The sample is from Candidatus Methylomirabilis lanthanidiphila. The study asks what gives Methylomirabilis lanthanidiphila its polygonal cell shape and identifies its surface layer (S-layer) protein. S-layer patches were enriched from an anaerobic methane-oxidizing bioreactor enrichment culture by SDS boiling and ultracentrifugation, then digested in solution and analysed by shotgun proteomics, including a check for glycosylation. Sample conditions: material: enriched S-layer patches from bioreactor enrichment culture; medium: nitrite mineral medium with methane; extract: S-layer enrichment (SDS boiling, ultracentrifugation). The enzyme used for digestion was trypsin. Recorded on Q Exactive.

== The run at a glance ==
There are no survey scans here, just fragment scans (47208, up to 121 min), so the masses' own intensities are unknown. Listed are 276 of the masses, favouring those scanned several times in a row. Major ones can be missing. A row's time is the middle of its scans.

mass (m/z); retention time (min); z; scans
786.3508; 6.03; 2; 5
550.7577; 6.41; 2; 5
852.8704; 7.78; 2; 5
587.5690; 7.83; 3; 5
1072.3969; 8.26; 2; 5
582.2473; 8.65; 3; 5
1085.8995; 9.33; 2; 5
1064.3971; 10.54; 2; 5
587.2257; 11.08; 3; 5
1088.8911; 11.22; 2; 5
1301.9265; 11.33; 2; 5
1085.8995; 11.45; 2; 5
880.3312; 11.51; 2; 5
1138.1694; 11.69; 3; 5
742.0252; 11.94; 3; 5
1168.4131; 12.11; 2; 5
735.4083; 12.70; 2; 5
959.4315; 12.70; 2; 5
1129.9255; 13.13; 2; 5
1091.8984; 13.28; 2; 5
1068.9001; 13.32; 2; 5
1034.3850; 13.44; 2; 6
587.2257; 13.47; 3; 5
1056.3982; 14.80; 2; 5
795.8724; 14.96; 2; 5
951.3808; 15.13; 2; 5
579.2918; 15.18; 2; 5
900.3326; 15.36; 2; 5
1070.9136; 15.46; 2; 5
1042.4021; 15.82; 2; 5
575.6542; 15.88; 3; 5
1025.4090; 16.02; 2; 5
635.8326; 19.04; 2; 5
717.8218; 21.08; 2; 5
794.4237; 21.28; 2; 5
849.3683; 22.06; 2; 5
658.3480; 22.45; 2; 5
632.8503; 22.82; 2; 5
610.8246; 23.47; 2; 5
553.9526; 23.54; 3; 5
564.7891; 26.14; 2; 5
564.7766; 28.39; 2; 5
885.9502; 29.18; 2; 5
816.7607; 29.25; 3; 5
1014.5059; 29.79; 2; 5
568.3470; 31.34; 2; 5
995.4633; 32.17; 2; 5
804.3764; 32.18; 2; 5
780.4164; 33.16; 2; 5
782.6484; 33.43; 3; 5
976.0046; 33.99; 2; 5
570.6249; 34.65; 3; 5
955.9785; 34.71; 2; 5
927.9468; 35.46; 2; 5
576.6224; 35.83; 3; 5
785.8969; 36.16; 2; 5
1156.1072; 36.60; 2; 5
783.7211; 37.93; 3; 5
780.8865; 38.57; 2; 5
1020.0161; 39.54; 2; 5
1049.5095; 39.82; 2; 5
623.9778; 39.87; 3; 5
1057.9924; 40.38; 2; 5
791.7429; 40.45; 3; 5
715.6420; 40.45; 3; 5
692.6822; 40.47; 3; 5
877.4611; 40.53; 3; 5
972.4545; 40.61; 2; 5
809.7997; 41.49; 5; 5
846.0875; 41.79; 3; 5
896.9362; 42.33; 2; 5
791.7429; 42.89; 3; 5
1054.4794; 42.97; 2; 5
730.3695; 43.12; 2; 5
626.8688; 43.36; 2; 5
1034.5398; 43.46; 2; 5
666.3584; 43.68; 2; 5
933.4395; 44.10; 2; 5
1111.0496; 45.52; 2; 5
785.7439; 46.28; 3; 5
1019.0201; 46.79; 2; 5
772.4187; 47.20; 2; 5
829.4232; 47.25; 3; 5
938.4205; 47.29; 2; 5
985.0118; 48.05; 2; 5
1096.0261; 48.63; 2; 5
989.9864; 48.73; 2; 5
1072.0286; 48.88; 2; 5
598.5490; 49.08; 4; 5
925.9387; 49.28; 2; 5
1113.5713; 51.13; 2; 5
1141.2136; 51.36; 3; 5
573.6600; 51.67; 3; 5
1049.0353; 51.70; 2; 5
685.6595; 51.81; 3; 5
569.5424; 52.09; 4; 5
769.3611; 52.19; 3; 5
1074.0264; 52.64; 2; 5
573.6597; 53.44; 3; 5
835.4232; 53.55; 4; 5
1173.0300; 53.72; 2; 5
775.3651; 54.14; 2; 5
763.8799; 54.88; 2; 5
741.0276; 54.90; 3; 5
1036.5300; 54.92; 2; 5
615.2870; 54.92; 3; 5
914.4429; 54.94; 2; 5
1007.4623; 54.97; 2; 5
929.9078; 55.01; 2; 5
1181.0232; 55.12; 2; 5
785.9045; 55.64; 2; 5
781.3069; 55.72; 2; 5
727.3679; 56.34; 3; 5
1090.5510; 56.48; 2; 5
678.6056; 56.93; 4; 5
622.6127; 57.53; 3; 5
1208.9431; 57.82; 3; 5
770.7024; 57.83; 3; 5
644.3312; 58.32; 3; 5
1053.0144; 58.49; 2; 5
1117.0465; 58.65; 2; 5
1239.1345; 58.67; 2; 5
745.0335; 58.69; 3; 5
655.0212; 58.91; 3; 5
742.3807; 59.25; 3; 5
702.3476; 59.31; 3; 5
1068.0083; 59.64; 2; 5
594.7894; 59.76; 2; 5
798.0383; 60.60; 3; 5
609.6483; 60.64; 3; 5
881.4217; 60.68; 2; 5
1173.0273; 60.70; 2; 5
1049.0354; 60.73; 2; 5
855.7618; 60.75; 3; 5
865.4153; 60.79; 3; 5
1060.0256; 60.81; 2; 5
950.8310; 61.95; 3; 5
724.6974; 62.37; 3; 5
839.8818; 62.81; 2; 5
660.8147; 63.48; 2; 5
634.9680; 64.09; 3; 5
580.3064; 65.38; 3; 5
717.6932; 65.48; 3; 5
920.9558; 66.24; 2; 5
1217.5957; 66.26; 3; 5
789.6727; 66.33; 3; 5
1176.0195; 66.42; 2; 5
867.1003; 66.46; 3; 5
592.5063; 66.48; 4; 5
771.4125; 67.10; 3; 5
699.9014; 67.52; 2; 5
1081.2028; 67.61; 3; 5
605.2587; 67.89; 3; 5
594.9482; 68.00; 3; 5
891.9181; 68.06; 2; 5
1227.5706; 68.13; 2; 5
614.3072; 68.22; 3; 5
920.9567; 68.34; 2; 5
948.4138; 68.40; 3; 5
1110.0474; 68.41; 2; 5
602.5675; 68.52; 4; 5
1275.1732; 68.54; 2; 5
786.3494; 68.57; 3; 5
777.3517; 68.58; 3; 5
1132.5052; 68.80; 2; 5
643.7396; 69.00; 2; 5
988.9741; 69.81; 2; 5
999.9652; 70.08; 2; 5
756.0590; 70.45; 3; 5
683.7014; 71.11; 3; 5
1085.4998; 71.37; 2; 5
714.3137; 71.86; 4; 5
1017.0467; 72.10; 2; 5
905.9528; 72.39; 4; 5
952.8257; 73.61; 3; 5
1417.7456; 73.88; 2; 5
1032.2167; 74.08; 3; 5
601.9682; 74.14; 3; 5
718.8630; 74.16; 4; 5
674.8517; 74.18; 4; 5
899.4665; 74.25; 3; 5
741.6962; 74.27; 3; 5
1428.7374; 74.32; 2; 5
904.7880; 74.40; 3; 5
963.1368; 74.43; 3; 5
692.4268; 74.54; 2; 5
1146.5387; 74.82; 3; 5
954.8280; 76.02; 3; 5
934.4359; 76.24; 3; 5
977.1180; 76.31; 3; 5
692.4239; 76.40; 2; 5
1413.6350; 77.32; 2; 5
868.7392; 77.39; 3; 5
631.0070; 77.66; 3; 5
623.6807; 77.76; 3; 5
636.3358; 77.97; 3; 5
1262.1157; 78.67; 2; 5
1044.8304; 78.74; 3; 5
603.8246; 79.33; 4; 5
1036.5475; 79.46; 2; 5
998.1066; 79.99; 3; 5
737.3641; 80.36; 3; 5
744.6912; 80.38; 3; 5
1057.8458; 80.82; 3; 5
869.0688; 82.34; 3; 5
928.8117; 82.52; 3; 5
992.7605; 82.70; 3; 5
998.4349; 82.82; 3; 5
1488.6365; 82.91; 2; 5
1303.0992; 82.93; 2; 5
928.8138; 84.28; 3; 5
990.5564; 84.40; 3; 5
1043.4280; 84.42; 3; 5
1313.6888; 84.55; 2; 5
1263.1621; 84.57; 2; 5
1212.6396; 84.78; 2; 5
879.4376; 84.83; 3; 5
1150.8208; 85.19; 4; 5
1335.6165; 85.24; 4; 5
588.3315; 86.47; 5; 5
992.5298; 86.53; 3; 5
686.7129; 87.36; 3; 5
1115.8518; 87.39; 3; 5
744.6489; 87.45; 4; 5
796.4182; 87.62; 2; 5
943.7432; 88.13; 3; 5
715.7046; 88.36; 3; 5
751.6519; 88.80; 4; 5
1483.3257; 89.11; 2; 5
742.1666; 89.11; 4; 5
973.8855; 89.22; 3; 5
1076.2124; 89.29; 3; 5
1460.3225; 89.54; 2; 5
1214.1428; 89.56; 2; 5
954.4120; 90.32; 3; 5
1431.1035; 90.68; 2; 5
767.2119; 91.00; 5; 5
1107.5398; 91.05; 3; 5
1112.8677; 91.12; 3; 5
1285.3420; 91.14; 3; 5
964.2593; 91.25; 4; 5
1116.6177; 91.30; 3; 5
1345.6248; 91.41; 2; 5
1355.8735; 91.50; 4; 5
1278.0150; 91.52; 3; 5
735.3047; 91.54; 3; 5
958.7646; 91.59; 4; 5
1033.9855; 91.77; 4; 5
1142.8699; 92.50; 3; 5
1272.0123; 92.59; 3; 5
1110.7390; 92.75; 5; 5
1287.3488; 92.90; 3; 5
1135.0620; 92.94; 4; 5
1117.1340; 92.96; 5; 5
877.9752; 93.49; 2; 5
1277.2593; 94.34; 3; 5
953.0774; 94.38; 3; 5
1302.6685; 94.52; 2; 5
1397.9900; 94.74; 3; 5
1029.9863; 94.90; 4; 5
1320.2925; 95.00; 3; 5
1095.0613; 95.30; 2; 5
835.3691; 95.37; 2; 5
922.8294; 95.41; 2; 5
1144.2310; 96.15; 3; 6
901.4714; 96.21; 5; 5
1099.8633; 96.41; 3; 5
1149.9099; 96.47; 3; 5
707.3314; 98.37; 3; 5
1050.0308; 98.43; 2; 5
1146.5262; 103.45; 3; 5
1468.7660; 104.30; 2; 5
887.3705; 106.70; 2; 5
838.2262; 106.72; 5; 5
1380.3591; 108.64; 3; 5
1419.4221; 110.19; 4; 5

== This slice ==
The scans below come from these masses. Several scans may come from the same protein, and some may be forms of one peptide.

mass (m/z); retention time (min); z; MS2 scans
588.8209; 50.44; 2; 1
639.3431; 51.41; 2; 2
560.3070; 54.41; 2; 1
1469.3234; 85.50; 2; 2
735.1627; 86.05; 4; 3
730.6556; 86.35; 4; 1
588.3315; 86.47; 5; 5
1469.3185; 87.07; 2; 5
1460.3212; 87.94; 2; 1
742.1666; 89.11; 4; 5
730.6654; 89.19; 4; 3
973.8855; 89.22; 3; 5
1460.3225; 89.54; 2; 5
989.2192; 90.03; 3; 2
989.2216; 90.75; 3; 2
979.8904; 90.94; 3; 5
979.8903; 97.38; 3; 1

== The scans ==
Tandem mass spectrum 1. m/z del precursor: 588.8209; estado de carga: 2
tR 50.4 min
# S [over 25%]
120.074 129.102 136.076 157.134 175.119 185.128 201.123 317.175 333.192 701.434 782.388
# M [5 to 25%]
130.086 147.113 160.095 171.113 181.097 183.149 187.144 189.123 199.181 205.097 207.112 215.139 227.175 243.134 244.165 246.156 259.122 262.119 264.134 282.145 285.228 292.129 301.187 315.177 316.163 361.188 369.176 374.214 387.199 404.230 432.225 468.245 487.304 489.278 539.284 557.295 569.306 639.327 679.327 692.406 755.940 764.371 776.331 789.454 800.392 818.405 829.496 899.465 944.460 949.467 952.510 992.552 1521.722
What each peak is: y2 +LG 189.123, b2 +FG 205.097, b3 +G 262.119, b4 +V 361.188, b5 +A 432.225, b9 818.405, y2-18 171.113, b9-18 800.392, b10-18 899.465, a4 333.192, a5 404.230
Proposed peptides:
1. FGGVAPTTSVALG | 90%
Protein: IPTL-CTERM protein sorting domain-containing protein (MELA_00855, A0A564ZIL9)

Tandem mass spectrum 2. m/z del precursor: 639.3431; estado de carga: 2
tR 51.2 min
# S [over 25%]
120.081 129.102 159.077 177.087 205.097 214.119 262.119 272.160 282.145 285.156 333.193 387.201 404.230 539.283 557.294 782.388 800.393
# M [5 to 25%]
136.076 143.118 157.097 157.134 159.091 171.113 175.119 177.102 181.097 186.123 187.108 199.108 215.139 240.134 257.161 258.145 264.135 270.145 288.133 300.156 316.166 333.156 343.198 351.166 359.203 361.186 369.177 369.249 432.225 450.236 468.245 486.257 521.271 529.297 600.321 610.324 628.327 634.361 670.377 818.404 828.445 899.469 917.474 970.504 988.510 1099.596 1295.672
Against scan 1, this peptide measures about 101.04 Da heavier. Shared peaks include scan 1's b2, b3, b4, b5 and b9.
What each peak is: y2 +GT 177.087, b2 +FG 205.097, b3 +G 262.119, b4 +V 361.186, b5 +A 432.225, b9 818.404, b10 +V 917.474, b11 +A 988.510, y2-18 159.077, y3-18 272.160, y4-18 343.198, y6-18 529.297, y9-18 828.445, b9-18 800.393, b10-18 899.469, b11-18 970.504, a2 177.102, a4 333.193, a5 404.230, internal GV-28 129.102, internal VA-28 143.118, internal GV 157.097, internal VA 171.113, internal PT-18 181.097, internal SV 187.108, internal PT 199.108, internal GGV 214.119, internal SVA-18 240.134, internal SVA 258.145, internal APT 270.145, internal PTT-18 282.145, internal GGVA 285.156, internal PTT 300.156, internal PTTSV 486.257, internal PTTSVA 557.294, imm F 120.081
Proposed peptides:
1. FGGVAPTTSVALGT | 99%
Protein: IPTL-CTERM protein sorting domain-containing protein (MELA_00855, A0A564ZIL9)

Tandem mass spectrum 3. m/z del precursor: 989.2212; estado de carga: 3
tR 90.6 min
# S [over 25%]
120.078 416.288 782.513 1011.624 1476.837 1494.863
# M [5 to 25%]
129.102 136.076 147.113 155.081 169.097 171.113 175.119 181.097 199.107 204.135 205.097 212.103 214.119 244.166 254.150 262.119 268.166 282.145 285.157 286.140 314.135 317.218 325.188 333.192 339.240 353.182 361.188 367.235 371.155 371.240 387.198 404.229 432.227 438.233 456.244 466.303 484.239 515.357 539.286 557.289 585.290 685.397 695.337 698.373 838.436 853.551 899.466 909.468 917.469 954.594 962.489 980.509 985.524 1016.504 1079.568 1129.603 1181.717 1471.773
What each peak is: y1 +K 147.113, y2 +G 204.135, y3 +I 317.218, y4 +V 416.288, y5 +V 515.357, y8 +PGL 782.513, y9 +A 853.551, y10 +T 954.594, y11 +G 1011.624, y13 +GI 1181.717, y16 +PTD 1494.863, b2 +FG 205.097, b3 +G 262.119, b4 +V 361.188, b5 +A 432.227, b10 917.469, b16 1471.773, y1-18 129.102, y16-18 1476.837, b10-18 899.466, a4 333.192, a5 404.229, internal PG 155.081, internal AP 169.097, internal VA 171.113, internal PT-18 181.097, internal PT 199.107, internal GGV 214.119, internal VAP 268.166, internal GGVA 285.157, internal DGI 286.140, internal PTD 314.135, internal GVAP 325.188, internal PGLV 367.235, internal PTDG 371.155, internal PGLVV 466.303, internal PTDGI 484.239, imm F 120.078
Proposed peptides:
1. FGGVAPTTSVALGT(+27.99)ALPTDGIGTAPGLVVIGK | 20%
2. FGGVAPTTS(+27.99)VALGTALPTDGIGTAPGLVVIGK | 15%
3. FGGVAPT(+27.99)TSVALGTALPTDGIGTAPGLVVIGK | 15%
4. FGGVAPTT(+27.99)SVALGTALPTDGIGTAPGLVVIGK | 15%
The site of the modification is ambiguous.
Protein: IPTL-CTERM protein sorting domain-containing protein (MELA_00855, A0A564ZIL9), if the peptide is right

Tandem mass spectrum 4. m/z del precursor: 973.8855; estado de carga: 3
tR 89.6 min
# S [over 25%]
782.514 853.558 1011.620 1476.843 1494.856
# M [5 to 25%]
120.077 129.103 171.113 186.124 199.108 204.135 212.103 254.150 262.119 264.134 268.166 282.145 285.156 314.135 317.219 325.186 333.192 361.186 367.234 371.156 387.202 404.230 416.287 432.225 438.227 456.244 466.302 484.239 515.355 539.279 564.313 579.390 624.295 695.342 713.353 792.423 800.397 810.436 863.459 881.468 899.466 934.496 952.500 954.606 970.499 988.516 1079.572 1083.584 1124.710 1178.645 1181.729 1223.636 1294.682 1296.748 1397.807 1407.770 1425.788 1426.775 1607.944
What each peak is: y2 +GK 204.135, y3 +I 317.219, y4 +V 416.287, y5 +V 515.355, y8 +PGL 782.514, y9 +A 853.558, y10 +T 954.606, y11 +G 1011.620, y12 +I 1124.710, y13 +G 1181.729, y14 +D 1296.748, y15 +T 1397.807, y16 +P 1494.856, y17 +L 1607.944, b3 +FGG 262.119, b4 +V 361.186, b5 +A 432.225, b8 +PTT(-18.01) 713.353, b9 +S 800.397, b10 +V 899.466, b11 +A 970.499, b12 +L 1083.584, b16 1425.788, y1-18 129.103, y2-18 186.124, y16-18 1476.843, b8-18 695.342, b11-18 952.500, b14-18 1223.636, b15-18 1294.682, b16-18 1407.770, a4 333.192, a5 404.230, internal VA 171.113, internal PT 199.108, internal PTT(-18.01)-18 264.134, internal VAP 268.166, internal PTT(-18.01) 282.145, internal GGVA 285.156, internal PTD 314.135, internal GVAP 325.186, internal PGLV 367.234, internal PTDG 371.156, internal PGLVV 466.302, internal PTDGI 484.239, internal PTT(-18.01)SVA 539.279, internal PGLVVI 579.390
Proposed peptides:
1. FGGVAPTT(-18.01)SVALGTALPTDGIGTAPGLVVIGK | 30%
2. FGGVAPT(-18.01)TSVALGTALPTDGIGTAPGLVVIGK | 30%
3. FGGVAPTTS(-18.01)VALGTALPTDGIGTAPGLVVIGK | 15%
4. FGGVAPTTSVALGT(-18.01)ALPTDGIGTAPGLVVIGK | 5%
The site of the modification is ambiguous.
Protein: IPTL-CTERM protein sorting domain-containing protein (MELA_00855, A0A564ZIL9)

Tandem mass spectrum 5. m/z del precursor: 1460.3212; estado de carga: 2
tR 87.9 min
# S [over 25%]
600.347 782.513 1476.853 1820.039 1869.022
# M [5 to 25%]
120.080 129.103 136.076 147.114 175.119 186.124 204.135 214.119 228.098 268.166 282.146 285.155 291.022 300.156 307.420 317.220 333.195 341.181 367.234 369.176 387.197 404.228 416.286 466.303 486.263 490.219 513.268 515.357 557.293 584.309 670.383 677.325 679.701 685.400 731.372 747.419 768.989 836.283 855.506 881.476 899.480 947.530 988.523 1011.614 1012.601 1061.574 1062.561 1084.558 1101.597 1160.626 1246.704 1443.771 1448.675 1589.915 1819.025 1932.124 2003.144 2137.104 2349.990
What each peak is: y1 +K 147.114, y2 +G 204.135, y3 +I 317.220, y4 +V 416.286, y5 +V 515.357, y8 +PGL 782.513, y11 +GTA 1011.614, y16 1476.853, y17 +L 1589.915, y20 +GTA 1819.025, y21 +L 1932.124, y22 +A 2003.144, b8 731.372, b11 +SVA 988.523, b12 +L 1101.597, b16 1443.771, y1-18 129.103, y2-18 186.124, b10-18 899.480, internal GGV 214.119, internal VAP 268.166, internal PTT-18 282.146, internal GGVA 285.155, internal PTT 300.156, internal PGLV 367.234, internal TD(-18.01)GI 369.176, internal PGLVV 466.303, internal PTTSVA 557.293, imm F 120.080, y20 isotope 1820.039
Proposed peptides:
1. FGGVAPTTSVALGTALPTD(-18.01)GIGTAPGLVVIGK | 20%
2. FGGVAPTTSVALGTALPT(-18.01)DGIGTAPGLVVIGK | 15%
The site of the modification is ambiguous.
Protein: IPTL-CTERM protein sorting domain-containing protein (MELA_00855, A0A564ZIL9), if the peptide is right

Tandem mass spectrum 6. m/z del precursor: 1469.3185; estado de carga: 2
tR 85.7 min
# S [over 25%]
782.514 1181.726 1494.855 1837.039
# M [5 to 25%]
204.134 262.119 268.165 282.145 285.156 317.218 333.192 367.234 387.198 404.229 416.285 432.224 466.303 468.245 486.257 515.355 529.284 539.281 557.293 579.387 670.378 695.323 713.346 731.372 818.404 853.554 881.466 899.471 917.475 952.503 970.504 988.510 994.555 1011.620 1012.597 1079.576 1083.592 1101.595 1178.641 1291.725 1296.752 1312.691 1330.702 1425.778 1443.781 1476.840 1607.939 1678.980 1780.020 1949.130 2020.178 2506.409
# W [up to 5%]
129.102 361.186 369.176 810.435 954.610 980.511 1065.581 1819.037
Compared with scan 2, the neutral mass is about 1659.95 Da heavier. Recurring here: scan 2's b3, b4, b5, b9, b10 and b11. Shifted by that mass: that scan's y2 to 1837.039 (y20 here).
What each peak is: y2 +GK 204.134, y3 +I 317.218, y4 +V 416.285, y5 +V 515.355, y8 +PGL 782.514, y9 +A 853.554, y11 +GT 1011.620, y13 +GI 1181.726, y14 +D 1296.752, y16 +PT 1494.855, y17 +L 1607.939, y18 +A 1678.980, y19 +T 1780.020, y20 +G 1837.039, y27 2506.409, b3 +FGG 262.119, b4 +V 361.186, b5 +A 432.224, b8 +PTT 731.372, b9 +S 818.404, b10 +V 917.475, b11 +A 988.510, b12 +L 1101.595, b15 +GTA 1330.702, b16 +L 1443.781, y1-18 129.102, y16-18 1476.840, y20-18 1819.037, b11-18 970.504, b12-18 1083.592, b15-18 1312.691, b16-18 1425.778, a4 333.192, a5 404.229, internal VAP 268.165, internal GGVA 285.156, internal PGLV 367.234, internal PGLVV 466.303, internal PTTSV 486.257, internal PTTSVA 557.293, internal PGLVVI 579.387
Proposed peptides:
1. FGGVAPTTSVALGTALPTDGIGTAPGLVVIGK | 99%
Protein: IPTL-CTERM protein sorting domain-containing protein (MELA_00855, A0A564ZIL9)

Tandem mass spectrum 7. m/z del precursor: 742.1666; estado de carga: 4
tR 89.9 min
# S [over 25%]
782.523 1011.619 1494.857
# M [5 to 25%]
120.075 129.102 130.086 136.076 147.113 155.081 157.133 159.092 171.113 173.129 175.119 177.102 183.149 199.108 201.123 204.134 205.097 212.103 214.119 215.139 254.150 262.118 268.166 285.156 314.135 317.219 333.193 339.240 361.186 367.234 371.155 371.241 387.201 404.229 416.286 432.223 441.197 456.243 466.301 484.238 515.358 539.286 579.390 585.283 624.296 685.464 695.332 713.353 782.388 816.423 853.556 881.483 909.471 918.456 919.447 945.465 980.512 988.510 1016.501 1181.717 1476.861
Against scan 6, this peptide measures about 28.01 Da heavier. Shared peaks include scan 6's y2, y3, y4, y5, y9, y11, y13 and y16.
What each peak is: y1 +K 147.113, y2 +G 204.134, y3 +I 317.219, y4 +V 416.286, y5 +V 515.358, y7 +GL 685.464, y9 +AP 853.556, y11 +GT 1011.619, y13 +GI 1181.717, y16 +PTD 1494.857, b2 +FG 205.097, b3 +G 262.118, b4 +V 361.186, b5 +A 432.223, b10 945.465, b11 +A 1016.501, y1-18 129.102, y1-17 130.086, b8-18 713.353, a2 177.102, a4 333.193, a5 404.229, a11 988.510, internal PG 155.081, internal VA 171.113, internal PT 199.108, internal GGV 214.119, internal VAP 268.166, internal GGVA 285.156, internal PTD 314.135, internal PGLV 367.234, internal PTDG 371.155, internal PGLVV 466.301, internal PTDGI 484.238, internal PGLVVI 579.390, internal PTTS(+27.99)VA 585.283
Proposed peptides:
1. FGGVAPTTS(+27.99)VALGTALPTDGIGTAPGLVVIGK | 50%
2. FGGVAPT(+27.99)TSVALGTALPTDGIGTAPGLVVIGK | 15%
3. FGGVAPTT(+27.99)SVALGTALPTDGIGTAPGLVVIGK | 15%
4. FGGVAPTTSVALGT(+27.99)ALPTDGIGTAPGLVVIGK | 5%
The site of the modification is ambiguous.
Protein: IPTL-CTERM protein sorting domain-containing protein (MELA_00855, A0A564ZIL9)

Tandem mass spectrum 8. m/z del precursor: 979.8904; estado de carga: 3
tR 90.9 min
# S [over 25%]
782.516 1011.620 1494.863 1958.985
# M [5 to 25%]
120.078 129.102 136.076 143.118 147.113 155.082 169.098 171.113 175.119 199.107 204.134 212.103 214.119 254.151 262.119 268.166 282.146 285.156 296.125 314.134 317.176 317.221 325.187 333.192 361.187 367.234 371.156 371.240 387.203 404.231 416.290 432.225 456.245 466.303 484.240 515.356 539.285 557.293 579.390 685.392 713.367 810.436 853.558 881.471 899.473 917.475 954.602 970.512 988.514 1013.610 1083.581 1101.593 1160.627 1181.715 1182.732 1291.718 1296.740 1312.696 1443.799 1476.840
The same neutral mass as scan 6, at another charge, but 5 min later. Recurring here: scan 6's y4, y5, y8, y9, y11, y13, y14 and y16.
What each peak is: y1 +K 147.113, y2 +G 204.134, y3 +I 317.221, y4 +V 416.290, y5 +V 515.356, y8 +PGL 782.516, y9 +A 853.558, y10 +T 954.602, y11 +G 1011.620, y13 +GI 1181.715, y14 +D 1296.740, y16 +PT 1494.863, b3 +FGG 262.119, b4 +V 361.187, b5 +A 432.225, b10 917.475, b11 +A 988.514, b12 +L 1101.593, b16 1443.799, y1-18 129.102, y16-18 1476.840, b8-18 713.367, b10-18 899.473, b11-18 970.512, b12-18 1083.581, b15-18 1312.696, a4 333.192, a5 404.231, internal VA-28 143.118, internal PG 155.082, internal AP 169.098, internal VA 171.113, internal PT 199.107, internal GGV 214.119, internal VAP 268.166, internal GGVA 285.156, internal PTD-18 296.125, internal PTD 314.134, internal GVAP 325.187, internal PGLV 367.234, internal PTDG 371.156, internal PGLVV 466.303, internal PTDGI 484.240, internal PTTSVA 557.293, internal PGLVVI 579.390
Proposed peptides:
1. FGGVAPTTSVALGTALPTDGIGTAPGLVVIGK | 99%
Protein: IPTL-CTERM protein sorting domain-containing protein (MELA_00855, A0A564ZIL9)

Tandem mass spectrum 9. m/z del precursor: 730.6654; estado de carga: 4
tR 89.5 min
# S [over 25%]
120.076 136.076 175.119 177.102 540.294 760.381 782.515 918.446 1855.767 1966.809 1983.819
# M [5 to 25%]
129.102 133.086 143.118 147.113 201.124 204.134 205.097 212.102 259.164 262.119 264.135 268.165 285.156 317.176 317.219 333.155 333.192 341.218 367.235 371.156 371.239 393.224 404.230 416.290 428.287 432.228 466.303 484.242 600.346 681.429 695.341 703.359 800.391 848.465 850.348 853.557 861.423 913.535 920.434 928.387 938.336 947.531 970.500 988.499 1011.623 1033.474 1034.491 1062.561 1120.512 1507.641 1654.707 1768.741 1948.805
What each peak is: y1 +K 147.113, y2 +G 204.134, y3 +I 317.219, y4 +V 416.290, y8 782.515, y9 +A 853.557, y11 +GT 1011.623, b2 +FG 205.097, b3 +G 262.119, b5 +VA 432.228, y1-18 129.102, b9-18 800.391, b11-18 970.500, a2 177.102, a5 404.230, internal VAP 268.165, internal GGVA 285.156, internal VALG 341.218, internal PGLV 367.235, internal PGLVV 466.303
Proposed peptides:
1. FGGVAPTTSVALGTALPTD(-18.01)GIGTAPGLVVIGK | 10%
2. FGGVAPTTSVALGTALPT(-18.01)DGIGTAPGLVVIGK | 5%
3. FGGVAPTTSVALGT(-18.01)ALPTDGIGTAPGLVVIGK | 5%
4. FGGVAPT(-18.01)TSVALGTALPTDGIGTAPGLVVIGK | 5%
The site of the modification is ambiguous.
Protein: IPTL-CTERM protein sorting domain-containing protein (MELA_00855, A0A564ZIL9), if the peptide is right

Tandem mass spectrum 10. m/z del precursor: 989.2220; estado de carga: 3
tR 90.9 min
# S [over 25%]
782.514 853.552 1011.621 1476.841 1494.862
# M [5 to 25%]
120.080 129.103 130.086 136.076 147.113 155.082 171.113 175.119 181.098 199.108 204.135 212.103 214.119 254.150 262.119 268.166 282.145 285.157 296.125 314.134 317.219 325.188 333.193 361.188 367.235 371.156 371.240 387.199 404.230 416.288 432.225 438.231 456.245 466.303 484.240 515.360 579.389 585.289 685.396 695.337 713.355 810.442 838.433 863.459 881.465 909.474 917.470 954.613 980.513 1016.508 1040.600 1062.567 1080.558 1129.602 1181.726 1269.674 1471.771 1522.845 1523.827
Compared with scan 8, this peptide measures about 27.99 Da heavier. The peaks in common include that scan's y3, y4, y5, y8, y9, y11, y13 and y16. Shifted by that mass: scan 8's b11 to 1016.508, b16 to 1471.771.
What each peak is: y1 +K 147.113, y2 +G 204.135, y3 +I 317.219, y4 +V 416.288, y5 +V 515.360, y8 +PGL 782.514, y9 +A 853.552, y11 +GT 1011.621, y13 +GI 1181.726, y16 +PTD 1494.862, b3 +FGG 262.119, b4 +V 361.188, b5 +A 432.225, b11 1016.508, b16 1471.771, y1-18 129.103, y1-17 130.086, y16-18 1476.841, a4 333.193, a5 404.230, internal PG 155.082, internal VA 171.113, internal PT-18 181.098, internal PT 199.108, internal GGV 214.119, internal VAP 268.166, internal GGVA 285.157, internal PTD-18 296.125, internal PTD 314.134, internal GVAP 325.188, internal PGLV 367.235, internal PTDG 371.156, internal PGLVV 466.303, internal PTDGI 484.240, internal PGLVVI 579.389, internal PTTS(+27.99)VA 585.289, imm F 120.080
Proposed peptides:
1. FGGVAPTTS(+27.99)VALGTALPTDGIGTAPGLVVIGK | 55%
2. FGGVAPT(+27.99)TSVALGTALPTDGIGTAPGLVVIGK | 10%
3. FGGVAPTT(+27.99)SVALGTALPTDGIGTAPGLVVIGK | 10%
The site of the modification is ambiguous.
Protein: IPTL-CTERM protein sorting domain-containing protein (MELA_00855, A0A564ZIL9), if the peptide is right

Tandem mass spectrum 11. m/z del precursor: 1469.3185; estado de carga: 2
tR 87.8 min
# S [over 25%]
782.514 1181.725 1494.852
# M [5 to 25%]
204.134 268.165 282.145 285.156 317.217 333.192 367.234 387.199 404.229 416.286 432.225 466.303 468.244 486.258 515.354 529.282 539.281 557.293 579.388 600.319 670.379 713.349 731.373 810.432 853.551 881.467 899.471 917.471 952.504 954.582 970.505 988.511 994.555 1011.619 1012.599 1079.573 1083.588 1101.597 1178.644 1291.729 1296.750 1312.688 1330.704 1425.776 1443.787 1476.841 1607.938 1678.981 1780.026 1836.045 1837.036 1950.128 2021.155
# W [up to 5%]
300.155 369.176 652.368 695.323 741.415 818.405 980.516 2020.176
Same precursor as scan 6, but 2 min later. Shared peaks include scan 6's y11, y13, y14, y16, y17, y18, y19 and y20.
What each peak is: y2 +GK 204.134, y3 +I 317.217, y4 +V 416.286, y5 +V 515.354, y8 +PGL 782.514, y9 +A 853.551, y11 +GT 1011.619, y13 +GI 1181.725, y14 +D 1296.750, y16 +PT 1494.852, y17 +L 1607.938, y18 +A 1678.981, y19 +T 1780.026, y20 +G 1837.036, y21 +L 1950.128, y22 +A 2021.155, b5 432.225, b6 +P 529.282, b8 +TT 731.373, b9 +S 818.405, b10 +V 917.471, b11 +A 988.511, b12 +L 1101.597, b15 +GTA 1330.704, b16 +L 1443.787, y16-18 1476.841, b10-18 899.471, b11-18 970.505, b12-18 1083.588, b15-18 1312.688, b16-18 1425.776, a5 404.229, internal VAP 268.165, internal PTT-18 282.145, internal GGVA 285.156, internal PTT 300.155, internal PGLV 367.234, internal PGLVV 466.303, internal PTTSV 486.258, internal PTTSVA 557.293, internal PGLVVI 579.388
Proposed peptides:
1. FGGVAPTTSVALGTALPTDGIGTAPGLVVIGK | 99%
Protein: IPTL-CTERM protein sorting domain-containing protein (MELA_00855, A0A564ZIL9)

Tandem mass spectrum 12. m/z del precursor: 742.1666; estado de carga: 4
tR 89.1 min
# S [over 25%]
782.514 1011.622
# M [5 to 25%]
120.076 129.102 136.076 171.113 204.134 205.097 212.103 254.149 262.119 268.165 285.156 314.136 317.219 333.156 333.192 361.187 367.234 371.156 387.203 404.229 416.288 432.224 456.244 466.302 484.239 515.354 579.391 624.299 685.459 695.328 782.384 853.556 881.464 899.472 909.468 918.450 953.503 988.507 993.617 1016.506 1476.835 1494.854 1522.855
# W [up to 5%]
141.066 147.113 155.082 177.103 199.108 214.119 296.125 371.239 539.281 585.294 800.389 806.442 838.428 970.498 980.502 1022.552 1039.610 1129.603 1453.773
Compared with scan 8, the neutral mass is about 27.99 Da heavier. Shared peaks include that scan's y2, y3, y4, y5, y8, y9, y11 and y16.
What each peak is: y1 +K 147.113, y2 +G 204.134, y3 +I 317.219, y4 +V 416.288, y5 +V 515.354, y7 +GL 685.459, y8 +P 782.514, y9 +A 853.556, y11 +GT 1011.622, y16 1494.854, b2 +FG 205.097, b3 +G 262.119, b4 +V 361.187, b5 +A 432.224, b11 988.507, y1-18 129.102, y11-18 993.617, y16-18 1476.835, b9-18 800.389, b10-18 899.472, b11-18 970.498, b16-18 1453.773, a2 177.103, a4 333.192, a5 404.229, internal PG 155.082, internal VA 171.113, internal PT 199.108, internal GGV 214.119, internal VAP 268.165, internal GGVA 285.156, internal PTD-18 296.125, internal PTD 314.136, internal PGLV 367.234, internal PTDG 371.156, internal PGLVV 466.302, internal PTDGI 484.239
Proposed peptides:
1. FGGVAPTTSVALGT(+27.99)ALPTDGIGTAPGLVVIGK | 75%
Protein: IPTL-CTERM protein sorting domain-containing protein (MELA_00855, A0A564ZIL9), if the peptide is right

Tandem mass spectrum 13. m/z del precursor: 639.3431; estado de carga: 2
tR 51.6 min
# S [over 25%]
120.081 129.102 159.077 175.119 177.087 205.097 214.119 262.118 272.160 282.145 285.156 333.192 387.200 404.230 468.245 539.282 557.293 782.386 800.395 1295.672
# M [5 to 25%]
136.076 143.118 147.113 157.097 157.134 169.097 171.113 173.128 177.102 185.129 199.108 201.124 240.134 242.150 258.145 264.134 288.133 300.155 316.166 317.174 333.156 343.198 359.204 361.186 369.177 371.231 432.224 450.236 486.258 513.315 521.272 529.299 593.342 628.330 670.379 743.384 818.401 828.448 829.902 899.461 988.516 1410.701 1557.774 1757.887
The same precursor as scan 2 and at about the same time. The peaks in common include that scan's b2, b3, b4, b5, b9, b11 and y2.
What each peak is: y2 +GT 177.087, b2 +FG 205.097, b3 +G 262.118, b4 +V 361.186, b5 +A 432.224, b9 818.401, b11 +VA 988.516, y2-18 159.077, y3-18 272.160, y4-18 343.198, y6-18 529.299, y9-18 828.448, b9-18 800.395, b10-18 899.461, a2 177.102, a4 333.192, a5 404.230, internal GGV 214.119, internal SVA-18 240.134, internal ALG 242.150, internal SVA 258.145, internal PTT-18 282.145, internal GGVA 285.156, internal PTT 300.155, internal SVAL 371.231, internal PTTSV 486.258, internal PTTSVA 557.293, imm F 120.081
Proposed peptides:
1. FGGVAPTTSVALGT | 99%
Protein: IPTL-CTERM protein sorting domain-containing protein (MELA_00855, A0A564ZIL9)

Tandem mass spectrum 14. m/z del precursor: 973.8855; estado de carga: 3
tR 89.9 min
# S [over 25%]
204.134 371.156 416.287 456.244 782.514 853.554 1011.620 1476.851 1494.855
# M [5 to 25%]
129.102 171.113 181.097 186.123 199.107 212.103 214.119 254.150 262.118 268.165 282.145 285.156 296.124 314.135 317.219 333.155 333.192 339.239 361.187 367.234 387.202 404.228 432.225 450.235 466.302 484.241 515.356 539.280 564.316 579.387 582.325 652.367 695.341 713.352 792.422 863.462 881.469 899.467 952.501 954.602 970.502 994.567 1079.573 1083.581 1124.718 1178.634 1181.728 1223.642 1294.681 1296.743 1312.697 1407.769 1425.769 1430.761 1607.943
What each peak is: y2 +GK 204.134, y3 +I 317.219, y4 +V 416.287, y5 +V 515.356, y8 +PGL 782.514, y9 +A 853.554, y10 +T 954.602, y11 +G 1011.620, y12 +I 1124.718, y13 +G 1181.728, y14 +D 1296.743, y16 +PT 1494.855, y17 +L 1607.943, b3 +FGG 262.118, b4 +V 361.187, b5 +A 432.225, b8 +PT(-18.01)T 713.352, b10 +SV 899.467, b11 +A 970.502, b12 +L 1083.581, b15 +GTA 1312.697, b16 +L 1425.769, y1-18 129.102, y2-18 186.123, y16-18 1476.851, b8-18 695.341, b11-18 952.501, b14-18 1223.642, b15-18 1294.681, b16-18 1407.769, a4 333.192, a5 404.228, internal VA 171.113, internal PT(-18.01) 181.097, internal PT 199.107, internal GGV 214.119, internal VAP 268.165, internal PT(-18.01)T 282.145, internal GGVA 285.156, internal PTD-18 296.124, internal PTD 314.135, internal PGLV 367.234, internal PTDG 371.156, internal PGLVV 466.302, internal PTDGI 484.241, internal PT(-18.01)TSVA 539.280, internal PGLVVI 579.387
Proposed peptides:
1. FGGVAPT(-18.01)TSVALGTALPTDGIGTAPGLVVIGK | 30%
2. FGGVAPTT(-18.01)SVALGTALPTDGIGTAPGLVVIGK | 30%
3. FGGVAPTTS(-18.01)VALGTALPTDGIGTAPGLVVIGK | 25%
The site of the modification is ambiguous.
Protein: IPTL-CTERM protein sorting domain-containing protein (MELA_00855, A0A564ZIL9)

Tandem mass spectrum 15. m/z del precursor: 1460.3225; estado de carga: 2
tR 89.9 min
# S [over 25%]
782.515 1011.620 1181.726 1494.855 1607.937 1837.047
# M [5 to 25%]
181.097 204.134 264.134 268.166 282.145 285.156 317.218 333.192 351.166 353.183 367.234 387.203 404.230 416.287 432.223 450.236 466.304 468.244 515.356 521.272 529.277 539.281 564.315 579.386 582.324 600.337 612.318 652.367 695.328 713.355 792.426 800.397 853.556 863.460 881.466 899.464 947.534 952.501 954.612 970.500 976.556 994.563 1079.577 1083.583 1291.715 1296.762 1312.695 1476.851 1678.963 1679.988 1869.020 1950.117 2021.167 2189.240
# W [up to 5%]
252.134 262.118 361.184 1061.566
Compared with scan 6, this peptide measures about 17.99 Da lighter. Recurring here: that scan's y9, y11, y13, y14, y16, y17, y18 and y20. Moved by the same mass: that scan's b9 to 800.397, b10 to 899.464, b11 to 970.500, b12 to 1083.583, b15 to 1312.695.
What each peak is: y2 +GK 204.134, y3 +I 317.218, y4 +V 416.287, y5 +V 515.356, y8 +PGL 782.515, y9 +A 853.556, y11 +GT 1011.620, y13 +GI 1181.726, y14 +D 1296.762, y16 +PT 1494.855, y17 +L 1607.937, y18 +A 1678.963, y20 +GT 1837.047, y21 +L 1950.117, y22 +A 2021.167, y24 +S(-18.01)V 2189.240, b3 +FGG 262.118, b4 +V 361.184, b5 +A 432.223, b6 +P 529.277, b9 +TTS(-18.01) 800.397, b10 +V 899.464, b11 +A 970.500, b12 +L 1083.583, b15 +GTA 1312.695, y16-18 1476.851, b7-18 612.318, b8-18 713.355, a4 333.192, a5 404.230, internal VAP 268.166, internal GGVA 285.156, internal PGLV 367.234, internal PGLVV 466.304, internal PTTS(-18.01)V 468.244, internal PTTS(-18.01)VA 539.281, internal PGLVVI 579.386
Proposed peptides:
1. FGGVAPTTS(-18.01)VALGTALPTDGIGTAPGLVVIGK | 55%
2. FGGVAPT(-18.01)TSVALGTALPTDGIGTAPGLVVIGK | 20%
3. FGGVAPTT(-18.01)SVALGTALPTDGIGTAPGLVVIGK | 15%
The site of the modification is ambiguous.
Protein: IPTL-CTERM protein sorting domain-containing protein (MELA_00855, A0A564ZIL9)

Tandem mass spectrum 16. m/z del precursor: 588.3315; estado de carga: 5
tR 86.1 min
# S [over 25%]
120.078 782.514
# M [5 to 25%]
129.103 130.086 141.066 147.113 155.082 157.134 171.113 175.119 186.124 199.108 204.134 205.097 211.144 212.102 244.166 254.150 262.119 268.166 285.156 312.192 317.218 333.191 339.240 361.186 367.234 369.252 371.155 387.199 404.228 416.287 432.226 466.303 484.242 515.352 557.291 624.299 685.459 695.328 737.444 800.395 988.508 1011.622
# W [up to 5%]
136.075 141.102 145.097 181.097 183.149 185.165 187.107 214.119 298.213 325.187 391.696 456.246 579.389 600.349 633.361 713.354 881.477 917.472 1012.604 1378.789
Same neutral mass as scan 6, at another charge and at about the same time. Shared peaks include that scan's b10, b11, y2, y3, y4, y5, y8 and y11.
What each peak is: y1 +K 147.113, y2 +G 204.134, y3 +I 317.218, y4 +V 416.287, y5 +V 515.352, y7 +GL 685.459, y8 +P 782.514, y11 +GTA 1011.622, b2 +FG 205.097, b3 +G 262.119, b4 +V 361.186, b5 +A 432.226, b10 917.472, b11 +A 988.508, y1-18 129.103, y1-17 130.086, y2-18 186.124, y2-17 187.107, b9-18 800.395, a4 333.191, a5 404.228, internal PG 155.082, internal VA 171.113, internal PT-18 181.097, internal LP-28 183.149, internal PT 199.108, internal LP 211.144, internal GGV 214.119, internal VAP 268.166, internal GGVA 285.156, internal LPT 312.192, internal GVAP 325.187, internal PGLV 367.234, internal GLVV 369.252, internal PTDG 371.155, internal PGLVV 466.303, internal PTDGI 484.242, internal PTTSVA 557.291, internal PGLVVI 579.389
Proposed peptides:
1. FGGVAPTTSVALGTALPTDGIGTAPGLVVIGK | 90%
Protein: IPTL-CTERM protein sorting domain-containing protein (MELA_00855, A0A564ZIL9)

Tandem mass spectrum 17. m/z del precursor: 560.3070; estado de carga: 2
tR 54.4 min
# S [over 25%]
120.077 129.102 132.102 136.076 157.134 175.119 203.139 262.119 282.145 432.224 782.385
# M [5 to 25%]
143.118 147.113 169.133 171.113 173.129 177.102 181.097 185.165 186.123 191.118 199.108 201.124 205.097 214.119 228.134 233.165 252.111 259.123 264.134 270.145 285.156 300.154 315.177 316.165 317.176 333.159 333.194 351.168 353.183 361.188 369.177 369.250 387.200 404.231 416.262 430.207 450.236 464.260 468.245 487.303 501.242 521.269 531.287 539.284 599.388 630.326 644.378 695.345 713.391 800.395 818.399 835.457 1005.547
Relative to scan 1, the neutral mass is about 57.03 Da lighter. Recurring here: scan 1's b2, b3, b4, b5 and b9.
What each peak is: y1 +L 132.102, y2 +A 203.139, b2 +FG 205.097, b3 +G 262.119, b4 +V 361.188, b5 +A 432.224, b7 +PT 630.326, b9 +TS 818.399, b9-18 800.395, a2 177.102, a4 333.194, a5 404.231, internal GGV 214.119, internal GVA 228.134, internal APT 270.145, internal PTT-18 282.145, internal GGVA 285.156, internal PTT 300.154
Proposed peptides:
1. FGGVAPTTSVAL | 99%
Protein: IPTL-CTERM protein sorting domain-containing protein (MELA_00855, A0A564ZIL9)

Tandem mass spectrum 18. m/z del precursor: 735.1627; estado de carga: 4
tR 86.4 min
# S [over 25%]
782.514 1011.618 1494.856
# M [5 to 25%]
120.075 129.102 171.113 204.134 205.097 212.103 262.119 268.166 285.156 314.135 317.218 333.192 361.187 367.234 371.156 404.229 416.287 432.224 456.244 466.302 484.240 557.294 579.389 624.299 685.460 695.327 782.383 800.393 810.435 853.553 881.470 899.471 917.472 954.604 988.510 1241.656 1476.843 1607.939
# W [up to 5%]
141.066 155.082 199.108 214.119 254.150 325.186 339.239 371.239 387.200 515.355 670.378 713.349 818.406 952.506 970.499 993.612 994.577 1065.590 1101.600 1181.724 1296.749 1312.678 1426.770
Same neutral mass as scan 16, at another charge and at about the same time. Shared peaks include that scan's b11, y2, y3, y4, y5, y7, y8 and y11.
What each peak is: y2 +GK 204.134, y3 +I 317.218, y4 +V 416.287, y5 +V 515.355, y7 +GL 685.460, y8 +P 782.514, y9 +A 853.553, y10 +T 954.604, y11 +G 1011.618, y13 +GI 1181.724, y14 +D 1296.749, y16 +PT 1494.856, y17 +L 1607.939, b2 +FG 205.097, b3 +G 262.119, b4 +V 361.187, b5 +A 432.224, b9 818.406, b10 +V 917.472, b11 +A 988.510, b12 +L 1101.600, y1-18 129.102, y11-18 993.612, y16-18 1476.843, b9-18 800.393, b10-18 899.471, b11-18 970.499, b14-18 1241.656, b15-18 1312.678, a4 333.192, a5 404.229, internal PG 155.082, internal VA 171.113, internal PT 199.108, internal GGV 214.119, internal VAP 268.166, internal GGVA 285.156, internal PTD 314.135, internal GVAP 325.186, internal PGLV 367.234, internal PTDG 371.156, internal PGLVV 466.302, internal PTDGI 484.240, internal PTTSVA 557.294, internal PGLVVI 579.389
Proposed peptides:
1. FGGVAPTTSVALGTALPTDGIGTAPGLVVIGK | 99%
Protein: IPTL-CTERM protein sorting domain-containing protein (MELA_00855, A0A564ZIL9)

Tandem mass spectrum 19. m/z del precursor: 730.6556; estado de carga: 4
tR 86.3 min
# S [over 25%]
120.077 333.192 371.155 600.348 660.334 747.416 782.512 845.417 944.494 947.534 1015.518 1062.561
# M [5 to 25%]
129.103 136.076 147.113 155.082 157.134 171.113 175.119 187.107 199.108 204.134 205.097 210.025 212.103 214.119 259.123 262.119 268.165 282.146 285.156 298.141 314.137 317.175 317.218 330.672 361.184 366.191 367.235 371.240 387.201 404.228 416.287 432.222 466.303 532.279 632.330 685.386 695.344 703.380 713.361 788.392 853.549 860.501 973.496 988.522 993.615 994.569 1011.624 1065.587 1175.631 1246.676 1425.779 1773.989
What each peak is: y1 +K 147.113, y2 +G 204.134, y3 +I 317.218, y4 +V 416.287, y8 782.512, y9 +A 853.549, y11 +GT 1011.624, b2 +FG 205.097, b3 +G 262.119, b4 +V 361.184, b5 +A 432.222, b11 988.522, b16 1425.779, y1-18 129.103, y2-17 187.107, y11-18 993.615, b8-18 713.361, a4 333.192, a5 404.228, internal GT(-18.01)A 212.103, internal GGV 214.119, internal VAP 268.165, internal GGVA 285.156, internal PTD 314.137, internal PGLV 367.235, internal PTDG 371.155, internal PGLVV 466.303
Proposed peptides:
1. FGGVAPTTSVALGT(-18.01)ALPTDGIGTAPGLVVIGK | 15%
2. FGGVAPTTSVALGTALPTD(-18.01)GIGTAPGLVVIGK | 5%
3. FGGVAPTTSVALGTALPT(-18.01)DGIGTAPGLVVIGK | 5%
The site of the modification is ambiguous.
Protein: IPTL-CTERM protein sorting domain-containing protein (MELA_00855, A0A564ZIL9), if the peptide is right

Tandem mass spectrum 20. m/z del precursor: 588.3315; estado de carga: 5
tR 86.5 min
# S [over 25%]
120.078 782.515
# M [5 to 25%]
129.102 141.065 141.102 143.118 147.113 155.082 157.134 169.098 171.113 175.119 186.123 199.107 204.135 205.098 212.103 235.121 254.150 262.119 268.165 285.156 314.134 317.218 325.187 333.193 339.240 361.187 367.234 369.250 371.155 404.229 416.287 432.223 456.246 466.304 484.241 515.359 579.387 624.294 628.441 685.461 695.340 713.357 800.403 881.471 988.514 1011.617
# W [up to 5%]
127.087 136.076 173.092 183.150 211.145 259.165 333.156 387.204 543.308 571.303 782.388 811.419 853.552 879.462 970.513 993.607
The same precursor as scan 16 and at about the same time. Recurring here: that scan's y1, y2, y3, y4, y5, y7, y8 and y11.
What each peak is: y1 +K 147.113, y2 +G 204.135, y3 +I 317.218, y4 +V 416.287, y5 +V 515.359, y6 +L 628.441, y7 +G 685.461, y8 +P 782.515, y9 +A 853.552, y11 +GT 1011.617, b2 +FG 205.098, b3 +G 262.119, b4 +V 361.187, b5 +A 432.223, b11 988.514, y1-18 129.102, y2-18 186.123, y11-18 993.607, b8-18 713.357, b9-18 800.403, a4 333.193, a5 404.229, internal PG-28 127.087, internal AP-28 141.102, internal VA-28 143.118, internal PG 155.082, internal AP 169.098, internal VA 171.113, internal TA 173.092, internal LP-28 183.150, internal PT 199.107, internal LP 211.145, internal VAP 268.165, internal GGVA 285.156, internal PTD 314.134, internal GVAP 325.187, internal PGLV 367.234, internal GLVV 369.250, internal PTDG 371.155, internal PGLVV 466.304, internal PTDGI 484.241, internal PGLVVI 579.387, imm F 120.078
Proposed peptides:
1. FGGVAPTTSVALGTALPTDGIGTAPGLVVIGK | 90%
Protein: IPTL-CTERM protein sorting domain-containing protein (MELA_00855, A0A564ZIL9)

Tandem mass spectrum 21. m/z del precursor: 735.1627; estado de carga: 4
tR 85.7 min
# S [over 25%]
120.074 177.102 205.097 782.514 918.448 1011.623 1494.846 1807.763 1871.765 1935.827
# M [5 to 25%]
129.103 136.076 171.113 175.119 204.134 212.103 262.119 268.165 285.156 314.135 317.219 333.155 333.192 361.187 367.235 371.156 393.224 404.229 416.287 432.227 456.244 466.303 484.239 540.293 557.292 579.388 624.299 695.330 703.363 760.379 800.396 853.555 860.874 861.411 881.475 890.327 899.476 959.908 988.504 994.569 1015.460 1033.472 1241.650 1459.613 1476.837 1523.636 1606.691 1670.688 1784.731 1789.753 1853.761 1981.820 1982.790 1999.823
Same precursor as scan 18. Shared peaks include scan 18's b11, y2, y3, y4, y8, y9, y11 and y16.
What each peak is: y2 +GK 204.134, y3 +I 317.219, y4 +V 416.287, y8 782.514, y9 +A 853.555, y11 +GT 1011.623, y16 1494.846, b2 +FG 205.097, b3 +G 262.119, b4 +V 361.187, b5 +A 432.227, b11 988.504, y1-18 129.103, y16-18 1476.837, b9-18 800.396, b14-18 1241.650, a2 177.102, a4 333.192, a5 404.229, internal VAP 268.165, internal GGVA 285.156, internal PTD 314.135, internal PGLV 367.235, internal PTDG 371.156, internal PGLVV 466.303, internal PTDGI 484.239, internal PTTSVA 557.292, internal PGLVVI 579.388
Proposed peptides:
1. FGGVAPTTSVALGTALPTDGIGTAPGLVVIGK | 90%
Protein: IPTL-CTERM protein sorting domain-containing protein (MELA_00855, A0A564ZIL9)

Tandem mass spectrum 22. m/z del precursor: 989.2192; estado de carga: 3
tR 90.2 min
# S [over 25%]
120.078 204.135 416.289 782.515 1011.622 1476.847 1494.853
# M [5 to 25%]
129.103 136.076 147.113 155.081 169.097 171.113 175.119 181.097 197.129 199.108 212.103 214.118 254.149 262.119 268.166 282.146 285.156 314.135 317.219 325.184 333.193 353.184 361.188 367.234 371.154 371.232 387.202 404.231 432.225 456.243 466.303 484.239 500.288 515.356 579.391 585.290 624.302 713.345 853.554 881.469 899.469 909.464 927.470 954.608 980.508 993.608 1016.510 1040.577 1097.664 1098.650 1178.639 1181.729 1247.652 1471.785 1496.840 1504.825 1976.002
What each peak is: y1 +K 147.113, y2 +G 204.135, y3 +I 317.219, y4 +V 416.289, y5 +V 515.356, y8 +PGL 782.515, y9 +A 853.554, y10 +T 954.608, y11 +G 1011.622, y13 +GI 1181.729, y16 +PTD 1494.853, b3 +FGG 262.119, b4 +V 361.188, b5 +A 432.225, b11 1016.510, b16 1471.785, y1-18 129.103, y11-18 993.608, y16-18 1476.847, a4 333.193, a5 404.231, internal PG 155.081, internal AP 169.097, internal VA 171.113, internal PT-18 181.097, internal PT 199.108, internal GGV 214.118, internal VAP 268.166, internal GGVA 285.156, internal PTD 314.135, internal PGLV 367.234, internal PTDG 371.154, internal PGLVV 466.303, internal PTDGI 484.239, internal PGLVVI 579.391, internal PTTS(+27.99)VA 585.290
Proposed peptides:
1. FGGVAPTTS(+27.99)VALGTALPTDGIGTAPGLVVIGK | 15%
2. FGGVAPTT(+27.99)SVALGTALPTDGIGTAPGLVVIGK | 10%
3. FGGVAPT(+27.99)TSVALGTALPTDGIGTAPGLVVIGK | 10%
The site of the modification is ambiguous.
Protein: IPTL-CTERM protein sorting domain-containing protein (MELA_00855, A0A564ZIL9), if the peptide is right

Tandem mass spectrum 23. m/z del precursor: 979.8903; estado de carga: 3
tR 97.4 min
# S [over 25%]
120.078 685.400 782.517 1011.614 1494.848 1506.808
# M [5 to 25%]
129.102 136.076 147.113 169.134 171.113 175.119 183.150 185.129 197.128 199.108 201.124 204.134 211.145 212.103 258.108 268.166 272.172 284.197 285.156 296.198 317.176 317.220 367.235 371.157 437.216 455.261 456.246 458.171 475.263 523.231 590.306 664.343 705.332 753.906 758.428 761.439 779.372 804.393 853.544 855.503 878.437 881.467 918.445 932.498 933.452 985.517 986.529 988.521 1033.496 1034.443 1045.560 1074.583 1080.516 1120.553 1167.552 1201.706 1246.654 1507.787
The same precursor as scan 8, but 6 min later. Recurring here: that scan's b11, y1, y2, y3, y8, y9, y11 and y16.
What each peak is: y1 +K 147.113, y2 +G 204.134, y3 +I 317.220, y8 782.517, y9 +A 853.544, y11 +GT 1011.614, y16 1494.848, b11 988.521, y1-18 129.102, internal VAP 268.166, internal VAL 284.197, internal GGVA 285.156, internal PGLV 367.235, internal PTDG 371.157, imm F 120.078
Proposed peptides:
1. FGGVAPTTSVALGTALPTDGIGTAPGLVVIGK | 90%
Protein: IPTL-CTERM protein sorting domain-containing protein (MELA_00855, A0A564ZIL9)

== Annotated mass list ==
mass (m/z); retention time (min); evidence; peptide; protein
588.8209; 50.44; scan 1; FGGVAPTTSVALG; IPTL-CTERM protein sorting domain-containing protein (A0A564ZIL9)
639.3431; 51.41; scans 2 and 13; FGGVAPTTSVALGT; IPTL-CTERM protein sorting domain-containing protein (A0A564ZIL9)
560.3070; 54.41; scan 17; FGGVAPTTSVAL; IPTL-CTERM protein sorting domain-containing protein (A0A564ZIL9)
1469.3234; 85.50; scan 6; FGGVAPTTSVALGTALPTDGIGTAPGLVVIGK; IPTL-CTERM protein sorting domain-containing protein (A0A564ZIL9)
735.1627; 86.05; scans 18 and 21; FGGVAPTTSVALGTALPTDGIGTAPGLVVIGK; IPTL-CTERM protein sorting domain-containing protein (A0A564ZIL9)
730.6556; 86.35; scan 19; FGGVAPTTSVALGT(-18.01)ALPTDGIGTAPGLVVIGK (only a guess); IPTL-CTERM protein sorting domain-containing protein (A0A564ZIL9), if the peptide is right
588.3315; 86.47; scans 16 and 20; FGGVAPTTSVALGTALPTDGIGTAPGLVVIGK; IPTL-CTERM protein sorting domain-containing protein (A0A564ZIL9)
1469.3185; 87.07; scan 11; FGGVAPTTSVALGTALPTDGIGTAPGLVVIGK; IPTL-CTERM protein sorting domain-containing protein (A0A564ZIL9)
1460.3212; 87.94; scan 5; FGGVAPTTSVALGTALPTD(-18.01)GIGTAPGLVVIGK (only a guess); IPTL-CTERM protein sorting domain-containing protein (A0A564ZIL9), if the peptide is right
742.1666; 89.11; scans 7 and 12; FGGVAPTTSVALGT(+27.99)ALPTDGIGTAPGLVVIGK (uncertain); IPTL-CTERM protein sorting domain-containing protein (A0A564ZIL9), if the peptide is right
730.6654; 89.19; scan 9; FGGVAPTTSVALGTALPTD(-18.01)GIGTAPGLVVIGK (only a guess); IPTL-CTERM protein sorting domain-containing protein (A0A564ZIL9), if the peptide is right
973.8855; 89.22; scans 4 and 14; FGGVAPTT(-18.01)SVALGTALPTDGIGTAPGLVVIGK (site uncertain); IPTL-CTERM protein sorting domain-containing protein (A0A564ZIL9)
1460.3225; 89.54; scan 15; FGGVAPTTS(-18.01)VALGTALPTDGIGTAPGLVVIGK (site uncertain); IPTL-CTERM protein sorting domain-containing protein (A0A564ZIL9)
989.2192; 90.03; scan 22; FGGVAPTTS(+27.99)VALGTALPTDGIGTAPGLVVIGK (only a guess); IPTL-CTERM protein sorting domain-containing protein (A0A564ZIL9), if the peptide is right
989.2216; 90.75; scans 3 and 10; FGGVAPTTS(+27.99)VALGTALPTDGIGTAPGLVVIGK (uncertain); IPTL-CTERM protein sorting domain-containing protein (A0A564ZIL9), if the peptide is right
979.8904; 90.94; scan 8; FGGVAPTTSVALGTALPTDGIGTAPGLVVIGK; IPTL-CTERM protein sorting domain-containing protein (A0A564ZIL9)
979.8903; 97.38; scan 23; FGGVAPTTSVALGTALPTDGIGTAPGLVVIGK; IPTL-CTERM protein sorting domain-containing protein (A0A564ZIL9)

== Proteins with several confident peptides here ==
- Scans 1, 2, 4, 6, 7, 8, 11, 13, 14, 15, 16, 17, 18, 20, 21 and 23: 4 peptides of IPTL-CTERM protein sorting domain-containing protein (MELA_00855, A0A564ZIL9). These scans cover residues 174-205 of its 316 residues. Scans 3, 5, 9, 10, 12, 19 and 22 may belong here too.